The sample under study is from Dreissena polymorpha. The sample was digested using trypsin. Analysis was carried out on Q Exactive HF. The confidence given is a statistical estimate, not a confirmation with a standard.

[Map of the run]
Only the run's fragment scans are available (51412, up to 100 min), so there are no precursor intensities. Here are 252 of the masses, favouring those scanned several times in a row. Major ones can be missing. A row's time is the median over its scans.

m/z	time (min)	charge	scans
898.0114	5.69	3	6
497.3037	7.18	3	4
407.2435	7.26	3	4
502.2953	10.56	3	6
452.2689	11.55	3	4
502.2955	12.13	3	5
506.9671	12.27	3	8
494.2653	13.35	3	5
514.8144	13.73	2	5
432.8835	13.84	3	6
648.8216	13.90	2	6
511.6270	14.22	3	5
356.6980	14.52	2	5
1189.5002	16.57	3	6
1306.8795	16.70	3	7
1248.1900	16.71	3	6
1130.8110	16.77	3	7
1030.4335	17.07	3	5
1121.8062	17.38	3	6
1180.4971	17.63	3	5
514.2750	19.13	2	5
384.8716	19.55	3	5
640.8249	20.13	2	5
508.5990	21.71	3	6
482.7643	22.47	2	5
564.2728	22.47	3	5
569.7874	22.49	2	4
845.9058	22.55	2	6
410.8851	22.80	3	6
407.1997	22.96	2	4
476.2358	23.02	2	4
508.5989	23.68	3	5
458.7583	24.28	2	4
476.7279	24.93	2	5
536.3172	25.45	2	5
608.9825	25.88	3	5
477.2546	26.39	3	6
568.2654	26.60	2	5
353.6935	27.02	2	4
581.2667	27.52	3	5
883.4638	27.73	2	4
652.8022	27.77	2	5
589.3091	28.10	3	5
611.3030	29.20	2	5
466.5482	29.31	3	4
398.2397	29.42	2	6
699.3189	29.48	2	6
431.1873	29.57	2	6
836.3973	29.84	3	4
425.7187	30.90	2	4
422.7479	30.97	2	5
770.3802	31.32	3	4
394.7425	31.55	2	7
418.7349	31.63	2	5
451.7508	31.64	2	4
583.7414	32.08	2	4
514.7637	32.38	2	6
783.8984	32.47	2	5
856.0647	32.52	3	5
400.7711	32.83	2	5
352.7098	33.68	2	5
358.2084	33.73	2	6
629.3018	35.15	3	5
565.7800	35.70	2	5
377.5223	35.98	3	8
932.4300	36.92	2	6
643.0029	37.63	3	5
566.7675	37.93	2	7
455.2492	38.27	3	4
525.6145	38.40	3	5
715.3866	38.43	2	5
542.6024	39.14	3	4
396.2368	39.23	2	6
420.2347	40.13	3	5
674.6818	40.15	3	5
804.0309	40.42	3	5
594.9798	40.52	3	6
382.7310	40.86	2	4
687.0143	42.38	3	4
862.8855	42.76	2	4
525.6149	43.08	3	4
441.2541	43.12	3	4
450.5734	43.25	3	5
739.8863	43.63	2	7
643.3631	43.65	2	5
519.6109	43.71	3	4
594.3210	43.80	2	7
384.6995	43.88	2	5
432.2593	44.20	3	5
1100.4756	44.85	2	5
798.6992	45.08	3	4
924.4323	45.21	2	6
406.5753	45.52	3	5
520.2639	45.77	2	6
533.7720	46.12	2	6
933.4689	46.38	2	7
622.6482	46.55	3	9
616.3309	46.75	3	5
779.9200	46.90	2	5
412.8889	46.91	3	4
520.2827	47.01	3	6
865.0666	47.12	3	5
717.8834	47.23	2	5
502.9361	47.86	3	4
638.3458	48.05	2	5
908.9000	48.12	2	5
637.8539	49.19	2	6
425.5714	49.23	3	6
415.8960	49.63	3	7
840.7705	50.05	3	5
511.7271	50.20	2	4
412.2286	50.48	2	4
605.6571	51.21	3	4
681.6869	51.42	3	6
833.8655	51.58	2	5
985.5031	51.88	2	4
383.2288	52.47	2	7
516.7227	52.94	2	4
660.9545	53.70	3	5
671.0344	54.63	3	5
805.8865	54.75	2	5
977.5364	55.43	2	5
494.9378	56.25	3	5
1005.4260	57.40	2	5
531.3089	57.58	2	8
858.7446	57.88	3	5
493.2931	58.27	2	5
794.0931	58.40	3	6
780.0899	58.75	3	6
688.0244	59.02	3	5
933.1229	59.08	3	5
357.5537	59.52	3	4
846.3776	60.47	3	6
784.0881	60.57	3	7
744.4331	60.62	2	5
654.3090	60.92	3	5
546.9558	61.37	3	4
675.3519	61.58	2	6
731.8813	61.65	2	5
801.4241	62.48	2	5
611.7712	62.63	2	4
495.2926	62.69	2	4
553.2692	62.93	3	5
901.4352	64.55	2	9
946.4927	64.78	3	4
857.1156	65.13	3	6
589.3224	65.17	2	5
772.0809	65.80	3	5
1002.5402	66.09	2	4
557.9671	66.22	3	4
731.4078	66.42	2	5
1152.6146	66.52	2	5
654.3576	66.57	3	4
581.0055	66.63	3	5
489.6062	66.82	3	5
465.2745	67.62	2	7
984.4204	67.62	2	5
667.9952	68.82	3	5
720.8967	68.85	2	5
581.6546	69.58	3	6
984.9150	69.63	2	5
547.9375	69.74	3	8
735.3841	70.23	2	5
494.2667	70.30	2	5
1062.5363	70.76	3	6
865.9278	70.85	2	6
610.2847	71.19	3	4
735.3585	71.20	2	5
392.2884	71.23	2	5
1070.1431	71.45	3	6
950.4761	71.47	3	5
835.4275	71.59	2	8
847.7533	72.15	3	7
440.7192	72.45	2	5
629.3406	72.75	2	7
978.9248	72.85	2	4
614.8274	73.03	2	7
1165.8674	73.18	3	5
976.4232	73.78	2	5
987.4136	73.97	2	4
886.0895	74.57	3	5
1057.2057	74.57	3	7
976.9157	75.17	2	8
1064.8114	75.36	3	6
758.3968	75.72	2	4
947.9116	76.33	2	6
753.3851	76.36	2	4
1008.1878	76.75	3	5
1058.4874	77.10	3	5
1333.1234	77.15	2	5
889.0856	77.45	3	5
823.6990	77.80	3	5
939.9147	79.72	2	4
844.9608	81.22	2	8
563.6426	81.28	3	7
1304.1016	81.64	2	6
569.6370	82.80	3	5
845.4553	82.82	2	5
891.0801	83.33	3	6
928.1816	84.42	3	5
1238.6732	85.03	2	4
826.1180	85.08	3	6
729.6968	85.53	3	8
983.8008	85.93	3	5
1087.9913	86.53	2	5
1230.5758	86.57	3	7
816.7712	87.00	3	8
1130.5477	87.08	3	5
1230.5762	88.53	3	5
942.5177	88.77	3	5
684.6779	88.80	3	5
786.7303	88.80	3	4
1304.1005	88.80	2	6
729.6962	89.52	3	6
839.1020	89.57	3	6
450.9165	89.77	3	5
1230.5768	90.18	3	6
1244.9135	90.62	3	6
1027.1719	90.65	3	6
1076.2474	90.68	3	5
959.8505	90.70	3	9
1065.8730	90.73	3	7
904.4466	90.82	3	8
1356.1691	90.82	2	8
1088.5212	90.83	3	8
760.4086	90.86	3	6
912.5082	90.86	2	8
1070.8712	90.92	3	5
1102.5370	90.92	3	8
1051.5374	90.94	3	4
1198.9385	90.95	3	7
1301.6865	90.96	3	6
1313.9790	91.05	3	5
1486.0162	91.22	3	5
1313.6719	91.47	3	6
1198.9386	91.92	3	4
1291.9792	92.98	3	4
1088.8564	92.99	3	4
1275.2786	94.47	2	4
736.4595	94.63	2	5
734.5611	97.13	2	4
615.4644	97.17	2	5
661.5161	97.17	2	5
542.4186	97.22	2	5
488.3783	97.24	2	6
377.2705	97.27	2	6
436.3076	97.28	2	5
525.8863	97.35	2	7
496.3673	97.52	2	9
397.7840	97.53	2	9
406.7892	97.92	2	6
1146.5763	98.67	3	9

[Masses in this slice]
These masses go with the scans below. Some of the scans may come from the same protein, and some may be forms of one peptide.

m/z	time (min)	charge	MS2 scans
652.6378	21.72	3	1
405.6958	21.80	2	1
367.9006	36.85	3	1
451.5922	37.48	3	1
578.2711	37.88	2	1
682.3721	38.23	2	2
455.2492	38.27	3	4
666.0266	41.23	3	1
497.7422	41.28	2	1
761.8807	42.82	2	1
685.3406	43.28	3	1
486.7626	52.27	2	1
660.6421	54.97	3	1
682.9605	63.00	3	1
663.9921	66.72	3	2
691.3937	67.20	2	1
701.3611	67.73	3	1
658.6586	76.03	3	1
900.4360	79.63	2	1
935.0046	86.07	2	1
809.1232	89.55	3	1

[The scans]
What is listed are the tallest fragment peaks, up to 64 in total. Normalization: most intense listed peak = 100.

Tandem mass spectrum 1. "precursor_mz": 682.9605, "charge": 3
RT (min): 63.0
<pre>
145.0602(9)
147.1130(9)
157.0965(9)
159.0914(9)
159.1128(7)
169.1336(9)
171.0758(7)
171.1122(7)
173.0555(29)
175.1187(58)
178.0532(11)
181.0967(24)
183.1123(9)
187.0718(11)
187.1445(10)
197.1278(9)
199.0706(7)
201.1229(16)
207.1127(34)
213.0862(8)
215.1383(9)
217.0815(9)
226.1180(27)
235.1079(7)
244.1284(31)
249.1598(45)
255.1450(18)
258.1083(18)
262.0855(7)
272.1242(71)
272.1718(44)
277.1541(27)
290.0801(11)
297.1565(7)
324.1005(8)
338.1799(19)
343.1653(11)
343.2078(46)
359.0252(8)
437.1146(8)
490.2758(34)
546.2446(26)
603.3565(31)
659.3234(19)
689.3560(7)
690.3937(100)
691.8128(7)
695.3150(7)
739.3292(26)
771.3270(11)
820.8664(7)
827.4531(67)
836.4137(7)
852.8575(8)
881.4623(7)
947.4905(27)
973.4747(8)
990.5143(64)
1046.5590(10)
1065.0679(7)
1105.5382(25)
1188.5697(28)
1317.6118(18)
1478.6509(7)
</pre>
Call: DGVAYC(+57.02)EM(+15.99)DYHSLFAPR
Estimated confidence: 0.99
Peak identities:
145.0602  a2+
157.0965  int. GV
171.1122  int. VA
173.0555  b2+
175.1187  y1+
183.1123  int. SL-H2O
201.1229  int. SL
207.1127  int. AY-CO
235.1079  int. AY
244.1284  a3+
255.1450  y2-NH3+
262.0855  int. C(+57.02)E-CO
272.1242  b3+
272.1718  y2+
290.0801  int. C(+57.02)E
324.1005  int. YC(+57.02)
338.1799  int. HSL
343.1653  b4+
343.2078  y3+
437.1146  int. C(+57.02)EM(+15.99)
490.2758  y4+
603.3565  y5+
690.3937  y6+
739.3292  y12-CH4SO++
771.3270  y12++
820.8664  y13-CH4SO++
827.4531  y7+
852.8575  y13++
990.5143  y8+
1105.5382  y9+
1317.6118  y11-CH4SO+

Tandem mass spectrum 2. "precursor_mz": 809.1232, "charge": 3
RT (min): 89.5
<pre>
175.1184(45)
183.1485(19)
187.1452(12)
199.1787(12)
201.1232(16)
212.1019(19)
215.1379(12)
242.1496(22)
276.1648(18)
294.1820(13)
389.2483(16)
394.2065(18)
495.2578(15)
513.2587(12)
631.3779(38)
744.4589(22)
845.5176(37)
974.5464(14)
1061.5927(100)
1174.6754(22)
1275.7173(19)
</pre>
Call: no confident match

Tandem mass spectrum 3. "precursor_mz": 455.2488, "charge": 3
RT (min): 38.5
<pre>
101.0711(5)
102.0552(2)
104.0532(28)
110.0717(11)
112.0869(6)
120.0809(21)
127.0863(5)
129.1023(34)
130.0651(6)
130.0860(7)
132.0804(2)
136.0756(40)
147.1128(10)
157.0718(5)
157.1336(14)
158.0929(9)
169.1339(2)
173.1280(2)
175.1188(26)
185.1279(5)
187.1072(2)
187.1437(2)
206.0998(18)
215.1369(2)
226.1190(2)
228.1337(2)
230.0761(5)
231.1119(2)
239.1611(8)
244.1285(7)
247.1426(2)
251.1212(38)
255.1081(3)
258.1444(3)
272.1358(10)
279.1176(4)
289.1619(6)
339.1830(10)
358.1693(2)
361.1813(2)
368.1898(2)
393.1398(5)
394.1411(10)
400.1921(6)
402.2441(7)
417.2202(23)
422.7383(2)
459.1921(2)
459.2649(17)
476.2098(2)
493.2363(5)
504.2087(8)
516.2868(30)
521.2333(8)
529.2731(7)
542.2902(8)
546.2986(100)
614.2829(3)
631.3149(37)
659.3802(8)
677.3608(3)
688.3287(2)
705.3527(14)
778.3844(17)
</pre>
Call: AIKDNYISGLNR
Estimated confidence: 0.99
Peak identities:
112.0869  imm. R-NH3
136.0756  imm. Y
157.1336  a2+
158.0929  y1-NH3+
175.1188  y1+
185.1279  b2+
258.1444  int. ISG
272.1358  y2-NH3+
289.1619  y2+
358.1693  int. KDN
393.1398  int. DNY
402.2441  y3+
459.2649  y4+
521.2333  int. KDNY
529.2731  y5-NH3+
542.2902  b5+
546.2986  y5+
659.3802  y6+
677.3608  a6+
688.3287  b6-NH3+
705.3527  b6+

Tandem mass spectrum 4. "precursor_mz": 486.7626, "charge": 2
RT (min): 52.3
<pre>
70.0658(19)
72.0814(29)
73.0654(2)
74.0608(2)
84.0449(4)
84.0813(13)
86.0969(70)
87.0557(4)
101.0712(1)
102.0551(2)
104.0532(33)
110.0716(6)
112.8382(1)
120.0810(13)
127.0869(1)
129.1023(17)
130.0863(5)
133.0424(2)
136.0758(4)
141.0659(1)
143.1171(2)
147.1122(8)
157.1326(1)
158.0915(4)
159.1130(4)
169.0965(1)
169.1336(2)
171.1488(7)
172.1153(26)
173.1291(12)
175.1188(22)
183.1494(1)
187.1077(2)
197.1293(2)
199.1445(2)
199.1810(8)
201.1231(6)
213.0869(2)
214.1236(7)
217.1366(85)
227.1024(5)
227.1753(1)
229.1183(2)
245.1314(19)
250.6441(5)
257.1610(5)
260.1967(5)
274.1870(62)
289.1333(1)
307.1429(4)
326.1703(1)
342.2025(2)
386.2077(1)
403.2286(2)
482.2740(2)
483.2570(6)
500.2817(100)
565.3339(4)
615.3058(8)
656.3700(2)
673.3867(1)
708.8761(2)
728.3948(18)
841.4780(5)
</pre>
Call: MLIDPEVR
Estimated confidence: 0.99
Peak identities:
70.0658  imm. P
72.0814  imm. V
84.0449  imm. E-H2O
86.0969  imm. L/I
102.0551  imm. E
104.0532  imm. M
158.0915  y1-NH3+
175.1188  y1+
199.1810  int. LI-CO
201.1231  int. ID-CO
213.0869  int. DP
217.1366  a2+
227.1024  int. PE
227.1753  int. LI
229.1183  int. ID
245.1314  b2+
250.6441  y4++
257.1610  y2-NH3+
274.1870  y2+
326.1703  int. IDP
342.2025  int. LID
386.2077  y3-NH3+
403.2286  y3+
482.2740  y4-H2O+
483.2570  y4-NH3+
500.2817  y4+
615.3058  y5+
728.3948  y6+
841.4780  y7+

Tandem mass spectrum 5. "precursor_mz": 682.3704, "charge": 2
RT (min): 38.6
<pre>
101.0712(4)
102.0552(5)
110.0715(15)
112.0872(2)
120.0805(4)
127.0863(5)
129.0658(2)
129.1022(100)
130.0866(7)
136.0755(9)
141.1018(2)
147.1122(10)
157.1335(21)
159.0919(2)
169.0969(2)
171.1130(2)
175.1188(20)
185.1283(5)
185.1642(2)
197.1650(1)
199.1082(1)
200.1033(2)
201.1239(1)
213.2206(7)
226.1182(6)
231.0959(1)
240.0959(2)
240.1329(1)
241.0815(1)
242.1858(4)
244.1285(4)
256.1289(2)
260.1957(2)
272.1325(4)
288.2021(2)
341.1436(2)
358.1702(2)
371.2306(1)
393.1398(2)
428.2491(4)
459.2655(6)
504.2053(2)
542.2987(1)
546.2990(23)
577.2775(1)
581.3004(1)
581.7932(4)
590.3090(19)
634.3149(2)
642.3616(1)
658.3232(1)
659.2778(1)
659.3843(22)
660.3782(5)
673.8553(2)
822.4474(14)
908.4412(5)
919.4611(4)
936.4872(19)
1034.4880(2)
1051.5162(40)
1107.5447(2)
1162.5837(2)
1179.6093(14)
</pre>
The same neutral mass as scan 3, in a different charge state and at about the same time. Recurring here: scan 3's b2+, b5+, y1+, y4+, y5+ and y6+.
Call: AIKDNYISGLNR
Estimated confidence: 0.99
Peak identities:
112.0872  imm. R-NH3
136.0755  imm. Y
157.1335  a2+
171.1130  int. GL
175.1188  y1+
185.1283  b2+
201.1239  int. IS
242.1858  int. IK
244.1285  int. KD
272.1325  y2-NH3+
358.1702  int. KDN
371.2306  int. ISGL
393.1398  int. DNY
428.2491  b4+
459.2655  y4+
542.2987  b5+
546.2990  y5+
581.3004  y10-H2O++
581.7932  y10-NH3++
590.3090  y10++
642.3616  y6-NH3+
659.3843  y6+
673.8553  p-NH3++
822.4474  y7+
919.4611  y8-NH3+
936.4872  y8+
1034.4880  y9-NH3+
1051.5162  y9+
1162.5837  y10-NH3+
1179.6093  y10+

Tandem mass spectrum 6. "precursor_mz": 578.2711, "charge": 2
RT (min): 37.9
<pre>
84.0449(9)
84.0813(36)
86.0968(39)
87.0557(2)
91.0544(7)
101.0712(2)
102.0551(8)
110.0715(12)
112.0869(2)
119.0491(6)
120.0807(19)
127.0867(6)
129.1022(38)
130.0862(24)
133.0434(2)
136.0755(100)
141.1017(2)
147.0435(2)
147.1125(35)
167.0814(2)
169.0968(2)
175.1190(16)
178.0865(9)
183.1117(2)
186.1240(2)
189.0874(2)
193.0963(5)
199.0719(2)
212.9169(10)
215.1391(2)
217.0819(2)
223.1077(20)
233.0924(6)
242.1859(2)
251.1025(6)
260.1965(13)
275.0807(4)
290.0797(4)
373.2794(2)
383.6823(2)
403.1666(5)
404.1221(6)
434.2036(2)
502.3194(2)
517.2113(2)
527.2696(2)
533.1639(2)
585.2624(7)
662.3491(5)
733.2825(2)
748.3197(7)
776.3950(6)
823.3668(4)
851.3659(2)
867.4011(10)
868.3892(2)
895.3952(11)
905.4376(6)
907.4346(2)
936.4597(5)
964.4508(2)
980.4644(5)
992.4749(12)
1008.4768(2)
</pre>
Call: YSENC(+57.02)ELLK
Estimated confidence: 0.99
Peak identities:
84.0449  imm. E-H2O
84.0813  imm. K-NH3
86.0968  imm. L/I
87.0557  imm. N
102.0551  imm. E
129.1022  y1-H2O+
130.0862  y1-NH3+
133.0434  imm. C(cam)
136.0755  imm. Y
147.1125  y1+
189.0874  int. SE-CO
199.0719  int. SE-H2O
217.0819  int. SE
223.1077  a2+
233.0924  b2-H2O+
242.1859  y2-H2O+
251.1025  b2+
260.1965  y2+
275.0807  int. NC(+57.02)
290.0797  int. C(+57.02)E
373.2794  y3+
403.1666  int. C(+57.02)EL
404.1221  int. ENC(+57.02)
502.3194  y4+
533.1639  int. ENC(+57.02)E
662.3491  y5+
776.3950  y6+
905.4376  y7+
992.4749  y8+

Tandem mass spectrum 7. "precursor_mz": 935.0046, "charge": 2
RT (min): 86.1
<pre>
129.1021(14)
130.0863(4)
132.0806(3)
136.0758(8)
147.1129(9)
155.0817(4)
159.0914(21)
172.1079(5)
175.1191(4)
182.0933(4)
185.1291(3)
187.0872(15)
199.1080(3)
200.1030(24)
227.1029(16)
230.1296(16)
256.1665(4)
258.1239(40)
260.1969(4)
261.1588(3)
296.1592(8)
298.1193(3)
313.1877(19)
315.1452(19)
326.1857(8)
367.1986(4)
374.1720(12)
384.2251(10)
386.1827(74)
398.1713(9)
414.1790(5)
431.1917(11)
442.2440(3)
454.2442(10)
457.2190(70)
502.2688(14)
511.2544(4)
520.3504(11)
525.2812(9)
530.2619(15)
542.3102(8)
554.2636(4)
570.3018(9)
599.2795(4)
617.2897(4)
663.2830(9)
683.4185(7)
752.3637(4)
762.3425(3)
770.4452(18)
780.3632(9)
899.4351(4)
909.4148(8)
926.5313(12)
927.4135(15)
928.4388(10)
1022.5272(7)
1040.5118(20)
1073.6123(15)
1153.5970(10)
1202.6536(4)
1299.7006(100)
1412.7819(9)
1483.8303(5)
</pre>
Call: (+43.01)-EGLNLPMELARRIADK
Estimated confidence: 0.35
Peak identities:
129.1021  y1-H2O+
130.0863  y1-NH3+
147.1129  y1+
374.1720  int. MEL
780.3632  b7-H2O+
909.4148  b8-H2O+
927.4135  b8+
1040.5118  b9+
1202.6536  y10+
1299.7006  y11+
1412.7819  y12+

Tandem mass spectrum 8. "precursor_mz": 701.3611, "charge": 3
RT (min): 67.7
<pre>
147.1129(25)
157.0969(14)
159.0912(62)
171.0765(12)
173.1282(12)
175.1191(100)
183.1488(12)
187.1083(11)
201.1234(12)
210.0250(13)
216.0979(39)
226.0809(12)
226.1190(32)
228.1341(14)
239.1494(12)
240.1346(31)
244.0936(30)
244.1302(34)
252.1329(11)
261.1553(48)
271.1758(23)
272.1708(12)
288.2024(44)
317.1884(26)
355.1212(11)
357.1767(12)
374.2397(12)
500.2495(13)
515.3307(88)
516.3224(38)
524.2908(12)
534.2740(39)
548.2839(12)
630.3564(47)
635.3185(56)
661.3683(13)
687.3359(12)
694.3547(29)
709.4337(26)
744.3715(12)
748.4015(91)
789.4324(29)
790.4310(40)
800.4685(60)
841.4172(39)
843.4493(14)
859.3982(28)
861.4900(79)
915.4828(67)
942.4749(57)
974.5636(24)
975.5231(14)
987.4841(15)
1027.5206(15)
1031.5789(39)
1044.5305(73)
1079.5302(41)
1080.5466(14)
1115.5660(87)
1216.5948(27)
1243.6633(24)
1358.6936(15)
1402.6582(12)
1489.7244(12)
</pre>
Call: KQNELMDKAEDVADQVLR
Estimated confidence: 0.90
Peak identities:
175.1191  y1+
239.1494  b2-H2O+
240.1346  b2-NH3+
271.1758  y2-NH3+
288.2024  y2+
357.1767  int. NEL
500.2495  b4+
515.3307  y4+
630.3564  y5+
744.3715  b6+
800.4685  y7+
859.3982  b7+
915.4828  y8+
987.4841  b8+
1044.5305  y9+
1115.5660  y10+
1243.6633  y11+
1358.6936  y12+
1489.7244  y13+

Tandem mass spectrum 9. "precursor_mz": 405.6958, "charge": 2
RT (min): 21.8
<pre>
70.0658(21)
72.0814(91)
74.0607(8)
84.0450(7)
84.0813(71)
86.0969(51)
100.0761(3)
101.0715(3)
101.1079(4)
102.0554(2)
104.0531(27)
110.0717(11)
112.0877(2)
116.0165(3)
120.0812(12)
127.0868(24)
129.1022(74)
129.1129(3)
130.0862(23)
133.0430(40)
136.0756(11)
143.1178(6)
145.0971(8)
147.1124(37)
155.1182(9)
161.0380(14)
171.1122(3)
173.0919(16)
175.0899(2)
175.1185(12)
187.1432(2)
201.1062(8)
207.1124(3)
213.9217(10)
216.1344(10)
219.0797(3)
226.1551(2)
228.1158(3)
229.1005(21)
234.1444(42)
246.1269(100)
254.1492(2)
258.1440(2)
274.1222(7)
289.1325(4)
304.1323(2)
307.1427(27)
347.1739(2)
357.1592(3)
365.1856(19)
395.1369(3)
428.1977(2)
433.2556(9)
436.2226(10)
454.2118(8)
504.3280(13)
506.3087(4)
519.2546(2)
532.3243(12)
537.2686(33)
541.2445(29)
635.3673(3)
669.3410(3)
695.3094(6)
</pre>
Call: C(+57.02)ITAMSK
Estimated confidence: 0.99
Peak identities:
74.0607  imm. T
84.0813  imm. K-NH3
86.0969  imm. L/I
101.1079  imm. K
104.0531  imm. M
129.1022  y1-H2O+
130.0862  y1-NH3+
133.0430  a1+
145.0971  int. TA-CO
147.1124  y1+
173.0919  int. TA
216.1344  y2-H2O+
219.0797  int. MS
234.1444  y2+
246.1269  a2+
274.1222  b2+
304.1323  int. TAM
347.1739  a3+
357.1592  b3-H2O+
365.1856  y3+
428.1977  b4-H2O+
436.2226  y4+
519.2546  y5-H2O+
537.2686  y5+

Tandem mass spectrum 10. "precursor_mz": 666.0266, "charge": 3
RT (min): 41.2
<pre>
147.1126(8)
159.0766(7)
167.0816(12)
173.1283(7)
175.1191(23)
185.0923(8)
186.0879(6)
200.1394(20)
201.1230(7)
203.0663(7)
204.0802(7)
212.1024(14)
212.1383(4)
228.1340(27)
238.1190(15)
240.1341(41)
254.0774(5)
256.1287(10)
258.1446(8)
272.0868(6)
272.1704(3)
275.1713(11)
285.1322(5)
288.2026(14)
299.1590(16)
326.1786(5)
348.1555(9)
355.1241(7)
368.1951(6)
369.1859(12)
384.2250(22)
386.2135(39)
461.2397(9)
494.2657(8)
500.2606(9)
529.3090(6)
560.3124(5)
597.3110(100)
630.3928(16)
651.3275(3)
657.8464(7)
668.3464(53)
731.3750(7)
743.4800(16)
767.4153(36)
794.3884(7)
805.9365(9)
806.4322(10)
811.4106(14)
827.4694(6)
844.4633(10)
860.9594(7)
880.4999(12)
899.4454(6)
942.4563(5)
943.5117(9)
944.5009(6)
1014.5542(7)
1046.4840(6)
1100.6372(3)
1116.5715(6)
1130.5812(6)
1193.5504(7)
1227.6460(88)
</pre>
Call: GTVQPSAKPSYLVAPNPGGR
Estimated confidence: 0.99
Peak identities:
159.0766  b2+
167.0816  int. PS-H2O
173.1283  int. TV-CO
175.1191  y1+
185.0923  int. PS
200.1394  int. AK
201.1230  int. TV
212.1024  int. PN
228.1340  int. VQ
238.1190  int. PSA-H2O
240.1341  b3-H2O+
256.1287  int. PSA
258.1446  b3+
299.1590  y6++
348.1555  int. PSY
368.1951  b4-H2O+
369.1859  y4-NH3+
384.2250  int. PSAK
386.2135  y4+
461.2397  int. PSYL
500.2606  y5+
560.3124  int. PSYLV
597.3110  y6+
651.3275  y7-NH3+
668.3464  y7+
767.4153  y8+
805.9365  b16++
806.4322  b16++ 13C
860.9594  y17-H2O++
880.4999  y9+
1116.5715  b11+
1227.6460  y12+

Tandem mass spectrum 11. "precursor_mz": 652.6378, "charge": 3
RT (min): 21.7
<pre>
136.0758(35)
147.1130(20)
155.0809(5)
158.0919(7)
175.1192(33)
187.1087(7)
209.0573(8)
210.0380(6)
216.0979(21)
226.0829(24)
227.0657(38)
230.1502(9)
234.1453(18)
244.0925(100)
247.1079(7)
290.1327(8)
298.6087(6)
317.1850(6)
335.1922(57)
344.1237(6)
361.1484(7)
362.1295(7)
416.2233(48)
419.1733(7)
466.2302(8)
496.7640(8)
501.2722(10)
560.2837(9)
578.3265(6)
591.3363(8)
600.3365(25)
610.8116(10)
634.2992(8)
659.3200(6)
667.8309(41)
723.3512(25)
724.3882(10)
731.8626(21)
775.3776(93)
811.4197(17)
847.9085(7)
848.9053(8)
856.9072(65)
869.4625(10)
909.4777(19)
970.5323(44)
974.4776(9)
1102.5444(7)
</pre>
Call: DQYSQNTQYQQRPGSR
Estimated confidence: 0.99
Peak identities:
136.0758  imm. Y
155.0809  int. PG
158.0919  y1-NH3+
175.1192  y1+
216.0979  a2+
226.0829  b2-H2O+
227.0657  b2-NH3+
244.0925  b2+
416.2233  y4+
560.2837  y9++
610.8116  y10++
659.3200  y11-NH3++
667.8309  y11++
723.3512  y12-NH3++
731.8626  y12++
775.3776  y13++
811.4197  y7-NH3+
847.9085  y14-H2O++
856.9072  y14++
974.4776  y8-NH3+
1102.5444  y9-NH3+

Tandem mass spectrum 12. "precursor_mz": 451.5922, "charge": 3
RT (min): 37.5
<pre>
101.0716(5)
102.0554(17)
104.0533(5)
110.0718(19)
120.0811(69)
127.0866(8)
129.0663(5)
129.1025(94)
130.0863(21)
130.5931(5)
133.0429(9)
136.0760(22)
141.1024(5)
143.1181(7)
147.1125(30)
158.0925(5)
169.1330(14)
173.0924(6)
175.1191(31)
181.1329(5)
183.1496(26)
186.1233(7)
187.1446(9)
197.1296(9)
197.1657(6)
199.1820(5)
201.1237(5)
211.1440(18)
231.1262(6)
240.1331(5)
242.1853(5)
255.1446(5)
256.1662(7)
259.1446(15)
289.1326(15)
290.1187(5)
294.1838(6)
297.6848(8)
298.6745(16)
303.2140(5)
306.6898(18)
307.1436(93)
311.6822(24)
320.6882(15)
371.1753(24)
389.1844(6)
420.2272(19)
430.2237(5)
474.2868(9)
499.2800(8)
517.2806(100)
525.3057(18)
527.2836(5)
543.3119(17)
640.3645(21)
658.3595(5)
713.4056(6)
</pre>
Call: LKEATPPVPLC(+57.02)K
Estimated confidence: 0.99
Peak identities:
102.0554  imm. E
129.1025  y1-H2O+
130.0863  y1-NH3+
133.0429  imm. C(cam)
147.1125  y1+
169.1330  int. PV-CO
173.0924  int. AT
183.1496  int. PL-CO
197.1296  int. PV
211.1440  int. PL
242.1853  b2+
259.1446  y4++
289.1326  y2-H2O+
290.1187  y2-NH3+
294.1838  int. PPV
307.1436  y2+
311.6822  b6-H2O++
320.6882  b6++
371.1753  int. PLC(+57.02)
420.2272  y3+
517.2806  y4+
525.3057  b5-H2O+
543.3119  b5+
640.3645  b6+
713.4056  y6+

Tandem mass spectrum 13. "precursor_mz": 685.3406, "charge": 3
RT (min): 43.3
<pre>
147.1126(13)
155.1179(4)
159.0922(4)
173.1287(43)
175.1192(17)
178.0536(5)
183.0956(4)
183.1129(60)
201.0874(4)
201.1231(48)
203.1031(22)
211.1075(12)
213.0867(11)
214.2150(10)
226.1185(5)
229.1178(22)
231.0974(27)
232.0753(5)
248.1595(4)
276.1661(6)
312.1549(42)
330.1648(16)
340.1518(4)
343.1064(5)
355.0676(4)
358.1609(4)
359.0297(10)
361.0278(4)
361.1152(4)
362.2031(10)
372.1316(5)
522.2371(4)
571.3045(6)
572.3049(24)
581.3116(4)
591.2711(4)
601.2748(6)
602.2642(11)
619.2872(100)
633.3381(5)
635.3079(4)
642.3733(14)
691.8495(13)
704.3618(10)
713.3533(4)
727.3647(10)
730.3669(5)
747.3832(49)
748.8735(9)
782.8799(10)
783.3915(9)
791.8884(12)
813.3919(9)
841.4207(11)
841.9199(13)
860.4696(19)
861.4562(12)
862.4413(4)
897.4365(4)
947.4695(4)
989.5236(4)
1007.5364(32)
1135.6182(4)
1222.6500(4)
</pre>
Call: VTEVEAC(+57.02)SK(+43.01)FIKPC(+57.02)NTK
Estimated confidence: 0.85
Peak identities:
147.1126  y1+
173.1287  a2+
183.1129  b2-H2O+
201.0874  int. EA
201.1231  b2+
203.1031  int. TE-CO
211.1075  int. EV-H2O
213.0867  int. TE-H2O
229.1178  int. EV
231.0974  int. TE
232.0753  int. AC(+57.02)
248.1595  y2+
312.1549  b3-H2O+
330.1648  b3+
340.1518  int. EVE-H2O
343.1064  int. EAC(+57.02)-H2O
358.1609  int. EVE
361.1152  int. EAC(+57.02)
362.2031  y3+
372.1316  int. PC(+57.02)N
522.2371  y4+
581.3116  y9-NH3++
601.2748  y5-H2O+
602.2642  y5-NH3+
619.2872  y5+
633.3381  y10++
713.3533  y11++
747.3832  y6+
748.8735  y12++
813.3919  y13++
860.4696  y7+
989.5236  y8-H2O+
1007.5364  y8+

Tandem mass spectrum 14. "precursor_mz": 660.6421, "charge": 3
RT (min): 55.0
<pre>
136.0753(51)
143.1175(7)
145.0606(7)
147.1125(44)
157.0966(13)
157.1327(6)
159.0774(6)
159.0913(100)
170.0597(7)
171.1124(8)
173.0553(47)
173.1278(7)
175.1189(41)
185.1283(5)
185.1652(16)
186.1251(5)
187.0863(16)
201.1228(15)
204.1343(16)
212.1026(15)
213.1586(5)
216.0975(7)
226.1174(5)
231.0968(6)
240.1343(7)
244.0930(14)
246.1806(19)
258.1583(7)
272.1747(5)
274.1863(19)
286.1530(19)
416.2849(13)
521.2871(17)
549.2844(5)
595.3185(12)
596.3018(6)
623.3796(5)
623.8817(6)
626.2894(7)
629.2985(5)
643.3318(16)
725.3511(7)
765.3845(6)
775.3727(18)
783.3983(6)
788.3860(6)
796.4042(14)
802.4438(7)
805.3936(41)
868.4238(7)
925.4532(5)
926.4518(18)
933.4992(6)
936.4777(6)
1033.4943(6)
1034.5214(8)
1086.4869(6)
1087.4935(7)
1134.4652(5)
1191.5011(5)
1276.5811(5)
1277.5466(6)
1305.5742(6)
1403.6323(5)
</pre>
Call: DGAWTEYDGPREADGIVK picked at isotope +1
Estimated confidence: 0.85
Peak identities:
136.0753  imm. Y
143.1175  int. GI-CO
145.0606  a2+
147.1125  y1+
159.0913  imm. W
171.1124  int. GI
173.0553  b2+
185.1652  int. IV-CO
213.1586  int. IV
216.0975  a3+
231.0968  int. TE
244.0930  b3+
246.1806  y2+
286.1530  int. RE
416.2849  y4+
521.2871  y10++
626.2894  int. PREADG
775.3727  y14++
868.4238  y15++

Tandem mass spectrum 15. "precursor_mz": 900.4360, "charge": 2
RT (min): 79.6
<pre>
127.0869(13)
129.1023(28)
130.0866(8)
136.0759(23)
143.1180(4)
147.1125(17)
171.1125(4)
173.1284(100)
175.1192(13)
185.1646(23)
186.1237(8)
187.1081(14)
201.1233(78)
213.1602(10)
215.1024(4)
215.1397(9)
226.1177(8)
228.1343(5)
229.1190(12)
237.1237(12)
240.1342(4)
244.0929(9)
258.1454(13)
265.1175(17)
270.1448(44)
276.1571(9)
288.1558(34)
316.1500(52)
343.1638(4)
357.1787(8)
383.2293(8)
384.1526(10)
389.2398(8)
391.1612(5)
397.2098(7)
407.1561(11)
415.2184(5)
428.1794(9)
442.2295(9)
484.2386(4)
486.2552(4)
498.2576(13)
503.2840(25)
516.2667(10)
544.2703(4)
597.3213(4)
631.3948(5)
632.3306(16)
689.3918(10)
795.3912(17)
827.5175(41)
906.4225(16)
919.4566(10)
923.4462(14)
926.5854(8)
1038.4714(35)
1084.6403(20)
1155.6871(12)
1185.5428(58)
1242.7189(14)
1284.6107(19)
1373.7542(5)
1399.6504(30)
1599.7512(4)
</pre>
Call: SLSLDVFDQYENLEK
Estimated confidence: 0.99
Peak identities:
129.1023  y1-H2O+
130.0866  y1-NH3+
136.0759  imm. Y
147.1125  y1+
173.1284  a2+
187.1081  int. DV-CO
201.1233  b2+
215.1024  int. DV
228.1343  int. NL
229.1190  int. LD
244.0929  int. DQ
258.1454  y2-H2O+
270.1448  b3-H2O+
276.1571  y2+
288.1558  b3+
316.1500  int. SLD
357.1787  int. ENL
383.2293  b4-H2O+
389.2398  y3+
391.1612  int. FDQ
407.1561  int. DQY
415.2184  int. SLDV
486.2552  y4-NH3+
498.2576  b5-H2O+
503.2840  y4+
516.2667  b5+
597.3213  b6-H2O+
632.3306  y5+
795.3912  y6+
906.4225  y7-NH3+
923.4462  y7+
1038.4714  y8+
1185.5428  y9+
1284.6107  y10+
1399.6504  y11+
1599.7512  y13+

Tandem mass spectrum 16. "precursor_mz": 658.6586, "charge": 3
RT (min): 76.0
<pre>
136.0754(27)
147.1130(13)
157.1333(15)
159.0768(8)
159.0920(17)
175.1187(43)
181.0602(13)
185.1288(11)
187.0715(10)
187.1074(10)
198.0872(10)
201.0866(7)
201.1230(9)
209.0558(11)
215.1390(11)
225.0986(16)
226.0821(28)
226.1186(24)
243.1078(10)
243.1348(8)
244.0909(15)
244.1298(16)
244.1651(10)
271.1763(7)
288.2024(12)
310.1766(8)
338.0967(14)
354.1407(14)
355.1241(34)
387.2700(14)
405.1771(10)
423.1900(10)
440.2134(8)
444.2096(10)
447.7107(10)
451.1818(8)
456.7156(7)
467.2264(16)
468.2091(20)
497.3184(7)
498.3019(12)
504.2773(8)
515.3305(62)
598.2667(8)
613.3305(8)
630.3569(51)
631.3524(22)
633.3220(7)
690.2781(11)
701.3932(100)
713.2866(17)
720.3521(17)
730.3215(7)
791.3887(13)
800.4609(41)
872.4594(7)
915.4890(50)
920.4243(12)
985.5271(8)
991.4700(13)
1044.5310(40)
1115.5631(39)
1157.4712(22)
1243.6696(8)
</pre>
Against scan 8, this peptide measures about 128.11 Da lighter. Recurring here: scan 8's y2+, y4+, y5+, y7+, y8+, y9+, y10+ and y11+.
Call: QNELMDKAEDVADQVLR
Estimated confidence: 0.99
Peak identities:
159.0768  int. AD-CO
175.1187  y1+
187.0715  int. AD
201.0866  int. AE
215.1390  int. EL-CO
225.0986  b2-H2O+
226.0821  b2-NH3+
243.1078  b2+
243.1348  int. EL
244.0909  int. NE
244.1298  int. DK
271.1763  y2-NH3+
288.2024  y2+
354.1407  b3-H2O+
355.1241  b3-NH3+
387.2700  y3+
444.2096  int. DKAE
456.7156  b8-H2O++
467.2264  b4-H2O+
468.2091  b4-NH3+
497.3184  y4-H2O+
498.3019  y4-NH3+
515.3305  y4+
598.2667  b5-H2O+
613.3305  y5-NH3+
630.3569  y5+
701.3932  y6+
713.2866  b6-H2O+
730.3215  b13++
800.4609  y7+
915.4890  y8+
1044.5310  y9+
1115.5631  y10+
1157.4712  b10-NH3+
1243.6696  y11+

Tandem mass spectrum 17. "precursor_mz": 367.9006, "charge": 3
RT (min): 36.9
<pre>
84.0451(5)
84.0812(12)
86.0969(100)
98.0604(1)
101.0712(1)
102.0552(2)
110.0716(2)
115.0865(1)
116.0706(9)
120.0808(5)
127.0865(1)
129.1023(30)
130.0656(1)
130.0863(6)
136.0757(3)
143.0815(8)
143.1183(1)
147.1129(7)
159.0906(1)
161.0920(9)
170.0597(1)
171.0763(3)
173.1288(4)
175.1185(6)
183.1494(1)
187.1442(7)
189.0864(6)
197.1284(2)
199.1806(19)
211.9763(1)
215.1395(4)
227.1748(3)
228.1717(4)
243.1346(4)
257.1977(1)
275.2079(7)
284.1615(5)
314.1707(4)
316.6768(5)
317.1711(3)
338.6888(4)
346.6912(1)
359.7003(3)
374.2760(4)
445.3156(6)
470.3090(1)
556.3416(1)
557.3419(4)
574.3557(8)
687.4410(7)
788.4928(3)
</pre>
Call: LLSTLEAVKK
Estimated confidence: 0.99
Peak identities:
84.0451  imm. E-H2O
84.0812  imm. K-NH3
86.0969  imm. L/I
102.0552  imm. E
129.1023  y1-H2O+
130.0863  y1-NH3+
147.1129  y1+
161.0920  int. ST-CO
171.0763  int. ST-H2O
187.1442  int. TL-CO
189.0864  int. ST
197.1284  int. TL-H2O
199.1806  a2+
215.1395  int. TL
227.1748  b2+
228.1717  int. VK
243.1346  int. LE
257.1977  y2-H2O+
275.2079  y2+
314.1707  int. LEA
374.2760  y3+
445.3156  y4+
556.3416  y5-H2O+
574.3557  y5+
687.4410  y6+
788.4928  y7+

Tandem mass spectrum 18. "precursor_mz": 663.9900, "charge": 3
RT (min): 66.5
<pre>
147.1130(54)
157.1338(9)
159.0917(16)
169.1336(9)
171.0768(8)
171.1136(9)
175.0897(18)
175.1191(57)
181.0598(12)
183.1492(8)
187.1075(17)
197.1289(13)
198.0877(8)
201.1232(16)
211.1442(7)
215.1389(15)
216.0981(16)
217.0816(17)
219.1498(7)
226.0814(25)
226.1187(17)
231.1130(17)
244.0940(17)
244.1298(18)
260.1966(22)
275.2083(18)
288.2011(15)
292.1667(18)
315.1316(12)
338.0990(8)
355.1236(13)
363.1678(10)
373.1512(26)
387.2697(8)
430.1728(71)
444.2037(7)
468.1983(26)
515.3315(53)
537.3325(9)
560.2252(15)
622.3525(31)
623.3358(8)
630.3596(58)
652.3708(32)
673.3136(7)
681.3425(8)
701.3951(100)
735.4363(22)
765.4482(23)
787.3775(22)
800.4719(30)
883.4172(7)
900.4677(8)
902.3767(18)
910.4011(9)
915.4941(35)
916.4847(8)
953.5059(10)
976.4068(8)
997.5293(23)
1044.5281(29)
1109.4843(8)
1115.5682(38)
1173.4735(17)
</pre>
Relative to scan 16, this peptide measures about 15.99 Da heavier. Recurring here: scan 16's y3+, y4+, y5+, y6+, y7+, y8+, y9+ and y10+.
Call: QNELM(+15.99)DKAEDVADQVLR
Estimated confidence: 0.99
Peak identities:
175.1191  y1+
226.0814  b2-NH3+
288.2011  y2+
315.1316  int. ADQ
355.1236  b3-NH3+
387.2697  y3+
515.3315  y4+
630.3596  y5+
701.3951  y6+
800.4719  y7+
915.4941  y8+
1044.5281  y9+
1115.5682  y10+
1173.4735  b10-NH3+

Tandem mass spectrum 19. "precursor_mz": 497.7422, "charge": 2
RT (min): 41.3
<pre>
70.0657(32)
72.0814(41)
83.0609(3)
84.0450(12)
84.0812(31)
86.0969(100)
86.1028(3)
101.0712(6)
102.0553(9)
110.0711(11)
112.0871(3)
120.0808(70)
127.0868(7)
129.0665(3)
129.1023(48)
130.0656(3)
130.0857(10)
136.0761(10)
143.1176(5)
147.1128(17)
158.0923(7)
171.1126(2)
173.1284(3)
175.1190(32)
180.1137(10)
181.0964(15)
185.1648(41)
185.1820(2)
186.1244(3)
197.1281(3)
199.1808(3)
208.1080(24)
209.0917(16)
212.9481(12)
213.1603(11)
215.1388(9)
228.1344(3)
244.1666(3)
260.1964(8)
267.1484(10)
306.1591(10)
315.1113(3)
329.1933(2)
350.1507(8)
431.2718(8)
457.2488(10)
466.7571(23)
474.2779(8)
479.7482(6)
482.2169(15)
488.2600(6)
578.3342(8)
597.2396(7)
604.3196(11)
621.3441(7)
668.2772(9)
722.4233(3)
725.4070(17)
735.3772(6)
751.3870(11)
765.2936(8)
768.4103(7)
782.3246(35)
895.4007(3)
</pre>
Call: VLNADC(+57.02)FR
Estimated confidence: 0.99
Peak identities:
72.0814  imm. V
86.0969  imm. L/I
112.0871  imm. R-NH3
120.0808  imm. F
158.0923  y1-NH3+
175.1190  y1+
185.1648  a2+
213.1603  b2+
228.1344  int. LN
482.2169  y3+
597.2396  y4+
668.2772  y5+
765.2936  y6-NH3+
782.3246  y6+
895.4007  y7+

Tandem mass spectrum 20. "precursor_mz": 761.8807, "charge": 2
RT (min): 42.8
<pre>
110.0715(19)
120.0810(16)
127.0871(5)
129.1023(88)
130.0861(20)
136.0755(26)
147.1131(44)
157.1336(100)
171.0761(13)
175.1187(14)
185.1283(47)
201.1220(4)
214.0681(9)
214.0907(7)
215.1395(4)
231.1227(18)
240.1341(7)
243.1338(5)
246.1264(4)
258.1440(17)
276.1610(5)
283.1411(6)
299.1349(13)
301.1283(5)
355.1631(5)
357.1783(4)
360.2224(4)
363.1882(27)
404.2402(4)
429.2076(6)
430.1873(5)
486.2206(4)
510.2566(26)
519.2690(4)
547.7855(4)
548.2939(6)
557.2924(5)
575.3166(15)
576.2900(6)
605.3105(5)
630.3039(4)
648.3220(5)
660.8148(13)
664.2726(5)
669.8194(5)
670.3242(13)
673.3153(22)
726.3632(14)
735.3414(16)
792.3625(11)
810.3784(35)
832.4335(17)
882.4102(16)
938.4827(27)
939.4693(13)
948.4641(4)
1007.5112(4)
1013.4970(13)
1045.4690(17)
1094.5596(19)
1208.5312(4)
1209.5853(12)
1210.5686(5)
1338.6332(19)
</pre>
Call: ALEDGVKHYFSEK
Estimated confidence: 0.99
Peak identities:
110.0715  imm. H
120.0810  imm. F
129.1023  y1-H2O+
130.0861  y1-NH3+
136.0755  imm. Y
147.1131  y1+
157.1336  a2+
185.1283  b2+
215.1395  int. LE-CO
243.1338  int. LE
258.1440  y2-H2O+
301.1283  int. HY
363.1882  y3+
486.2206  b5+
510.2566  y4+
519.2690  y8++
547.7855  y9++
576.2900  int. KHYF
660.8148  y11-H2O++
669.8194  y11++
673.3153  y5+
726.3632  y12++
792.3625  y6-H2O+
810.3784  y6+
832.4335  b8-H2O+
938.4827  y7+
1013.4970  b9+
1094.5596  y9+
1209.5853  y10+
1338.6332  y11+
Probably co-isolated: STQYYFC(+57.02)SQNVK [z=2] - y3+ 360.2224, y5+ 575.3166, y6+ 735.3414, y7+ 882.4102

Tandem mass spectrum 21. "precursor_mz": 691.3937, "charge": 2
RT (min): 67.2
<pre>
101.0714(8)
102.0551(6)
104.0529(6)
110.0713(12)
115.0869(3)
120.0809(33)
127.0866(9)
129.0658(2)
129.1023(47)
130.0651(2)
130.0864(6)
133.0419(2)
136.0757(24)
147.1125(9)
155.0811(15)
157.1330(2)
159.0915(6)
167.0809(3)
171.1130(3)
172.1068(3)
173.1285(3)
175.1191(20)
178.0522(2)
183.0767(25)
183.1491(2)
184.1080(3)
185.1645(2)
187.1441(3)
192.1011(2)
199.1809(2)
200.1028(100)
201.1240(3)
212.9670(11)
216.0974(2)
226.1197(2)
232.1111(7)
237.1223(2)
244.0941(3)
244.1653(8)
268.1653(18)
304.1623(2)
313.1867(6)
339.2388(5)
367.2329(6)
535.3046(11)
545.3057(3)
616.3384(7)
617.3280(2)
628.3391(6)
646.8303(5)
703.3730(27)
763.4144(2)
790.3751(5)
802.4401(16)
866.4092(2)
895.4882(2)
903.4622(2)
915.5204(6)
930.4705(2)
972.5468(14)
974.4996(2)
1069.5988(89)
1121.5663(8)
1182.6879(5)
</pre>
Call: AQIPGLVSALQER
Estimated confidence: 0.99
Peak identities:
101.0714  imm. Q
102.0551  imm. E
127.0866  int. PG-CO
155.0811  int. PG
171.1130  int. GL
172.1068  a2+
175.1191  y1+
183.0767  b2-NH3+
200.1028  b2+
268.1653  int. IPG
304.1623  y2+
313.1867  b3+
367.2329  int. PGLV
535.3046  y10++
545.3057  y4+
616.3384  y5+
703.3730  y6+
802.4401  y7+
915.5204  y8+
972.5468  y9+
1069.5988  y10+
1182.6879  y11+

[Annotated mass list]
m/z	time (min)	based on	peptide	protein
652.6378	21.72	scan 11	DQYSQNTQYQQRPGSR	LIM zinc-binding domain-containing protein (A0A9D4MW54)
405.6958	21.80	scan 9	C(+57.02)ITAMSK	LIM zinc-binding domain-containing protein (A0A9D4MW54)
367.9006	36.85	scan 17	LLSTLEAVKK	Protein disulfide-isomerase (A0A9D4J4R7)
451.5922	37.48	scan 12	LKEATPPVPLC(+57.02)K	Protein disulfide-isomerase (A0A9D4J4R7)
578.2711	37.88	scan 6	YSENC(+57.02)ELLK	Alanine--glyoxylate aminotransferase (A0A9D4KY91)
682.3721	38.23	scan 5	AIKDNYISGLNR	LIM zinc-binding domain-containing protein (A0A9D4MW54)
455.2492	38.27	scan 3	AIKDNYISGLNR	LIM zinc-binding domain-containing protein (A0A9D4MW54)
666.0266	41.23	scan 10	GTVQPSAKPSYLVAPNPGGR	LIM zinc-binding domain-containing protein (A0A9D4MW54)
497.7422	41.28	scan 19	VLNADC(+57.02)FR	Alanine--glyoxylate aminotransferase (A0A9D4KY91)
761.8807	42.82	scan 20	ALEDGVKHYFSEK	Tetraspanin (A0A9D4K2K8)
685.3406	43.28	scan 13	VTEVEAC(+57.02)SK(+43.01)FIKPC(+57.02)NTK	Tetraspanin (A0A9D4K2K8)
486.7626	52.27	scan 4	MLIDPEVR	non-specific serine/threonine protein kinase (A0A9D4FYK3)
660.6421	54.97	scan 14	DGAWTEYDGPREADGIVK picked at isotope +1	Protein disulfide-isomerase (A0A9D4J4R7)
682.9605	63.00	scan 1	DGVAYC(+57.02)EM(+15.99)DYHSLFAPR	LIM zinc-binding domain-containing protein (A0A9D4MW54)
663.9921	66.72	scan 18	QNELM(+15.99)DKAEDVADQVLR	Surfeit locus protein 4 (A0A9D4DCS6)
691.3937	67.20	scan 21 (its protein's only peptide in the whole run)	AQIPGLVSALQER	Tyrosine-protein phosphatase non-receptor type 13 (A0A9D4I5G4) (rests on one peptide)
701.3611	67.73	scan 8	KQNELMDKAEDVADQVLR	Surfeit locus protein 4 (A0A9D4DCS6)
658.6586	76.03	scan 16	QNELMDKAEDVADQVLR	Surfeit locus protein 4 (A0A9D4DCS6)
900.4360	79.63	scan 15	SLSLDVFDQYENLEK	Alanine--glyoxylate aminotransferase (A0A9D4KY91)
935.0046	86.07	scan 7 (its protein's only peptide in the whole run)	(+43.01)-EGLNLPMELARRIADK (only a guess)	Replication factor C subunit 3 (A0A9D4QHR0), if the peptide is right (rests on one peptide)
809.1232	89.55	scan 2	unknown	-

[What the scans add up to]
- Scans 1, 3, 5, 9, 10 and 11: 5 peptides of LIM zinc-binding domain-containing protein (DPMN_008445, A0A9D4MW54). These scans cover residues 55-74, 138-153, 452-468, 534-545 and 598-604 of its 643 residues.
- Scans 6, 15 and 19: 3 peptides of Alanine--glyoxylate aminotransferase (DPMN_090540, A0A9D4KY91). These scans cover residues 257-271, 307-315 and 368-375 of its 408 residues.
- Scans 8, 16 and 18: 2 peptides of Surfeit locus protein 4 (DPMN_049059, A0A9D4DCS6). These scans cover residues 3-20 of its 270 residues.
- Scans 12, 14 and 17: 3 peptides of Protein disulfide-isomerase (DPMN_149511, A0A9D4J4R7). These scans cover residues 111-122, 148-165 and 292-301 of its 649 residues.
- Scans 13 and 20: 2 peptides of Tetraspanin (DPMN_049050, A0A9D4K2K8). These scans cover residues 122-134 and 164-180 of its 222 residues.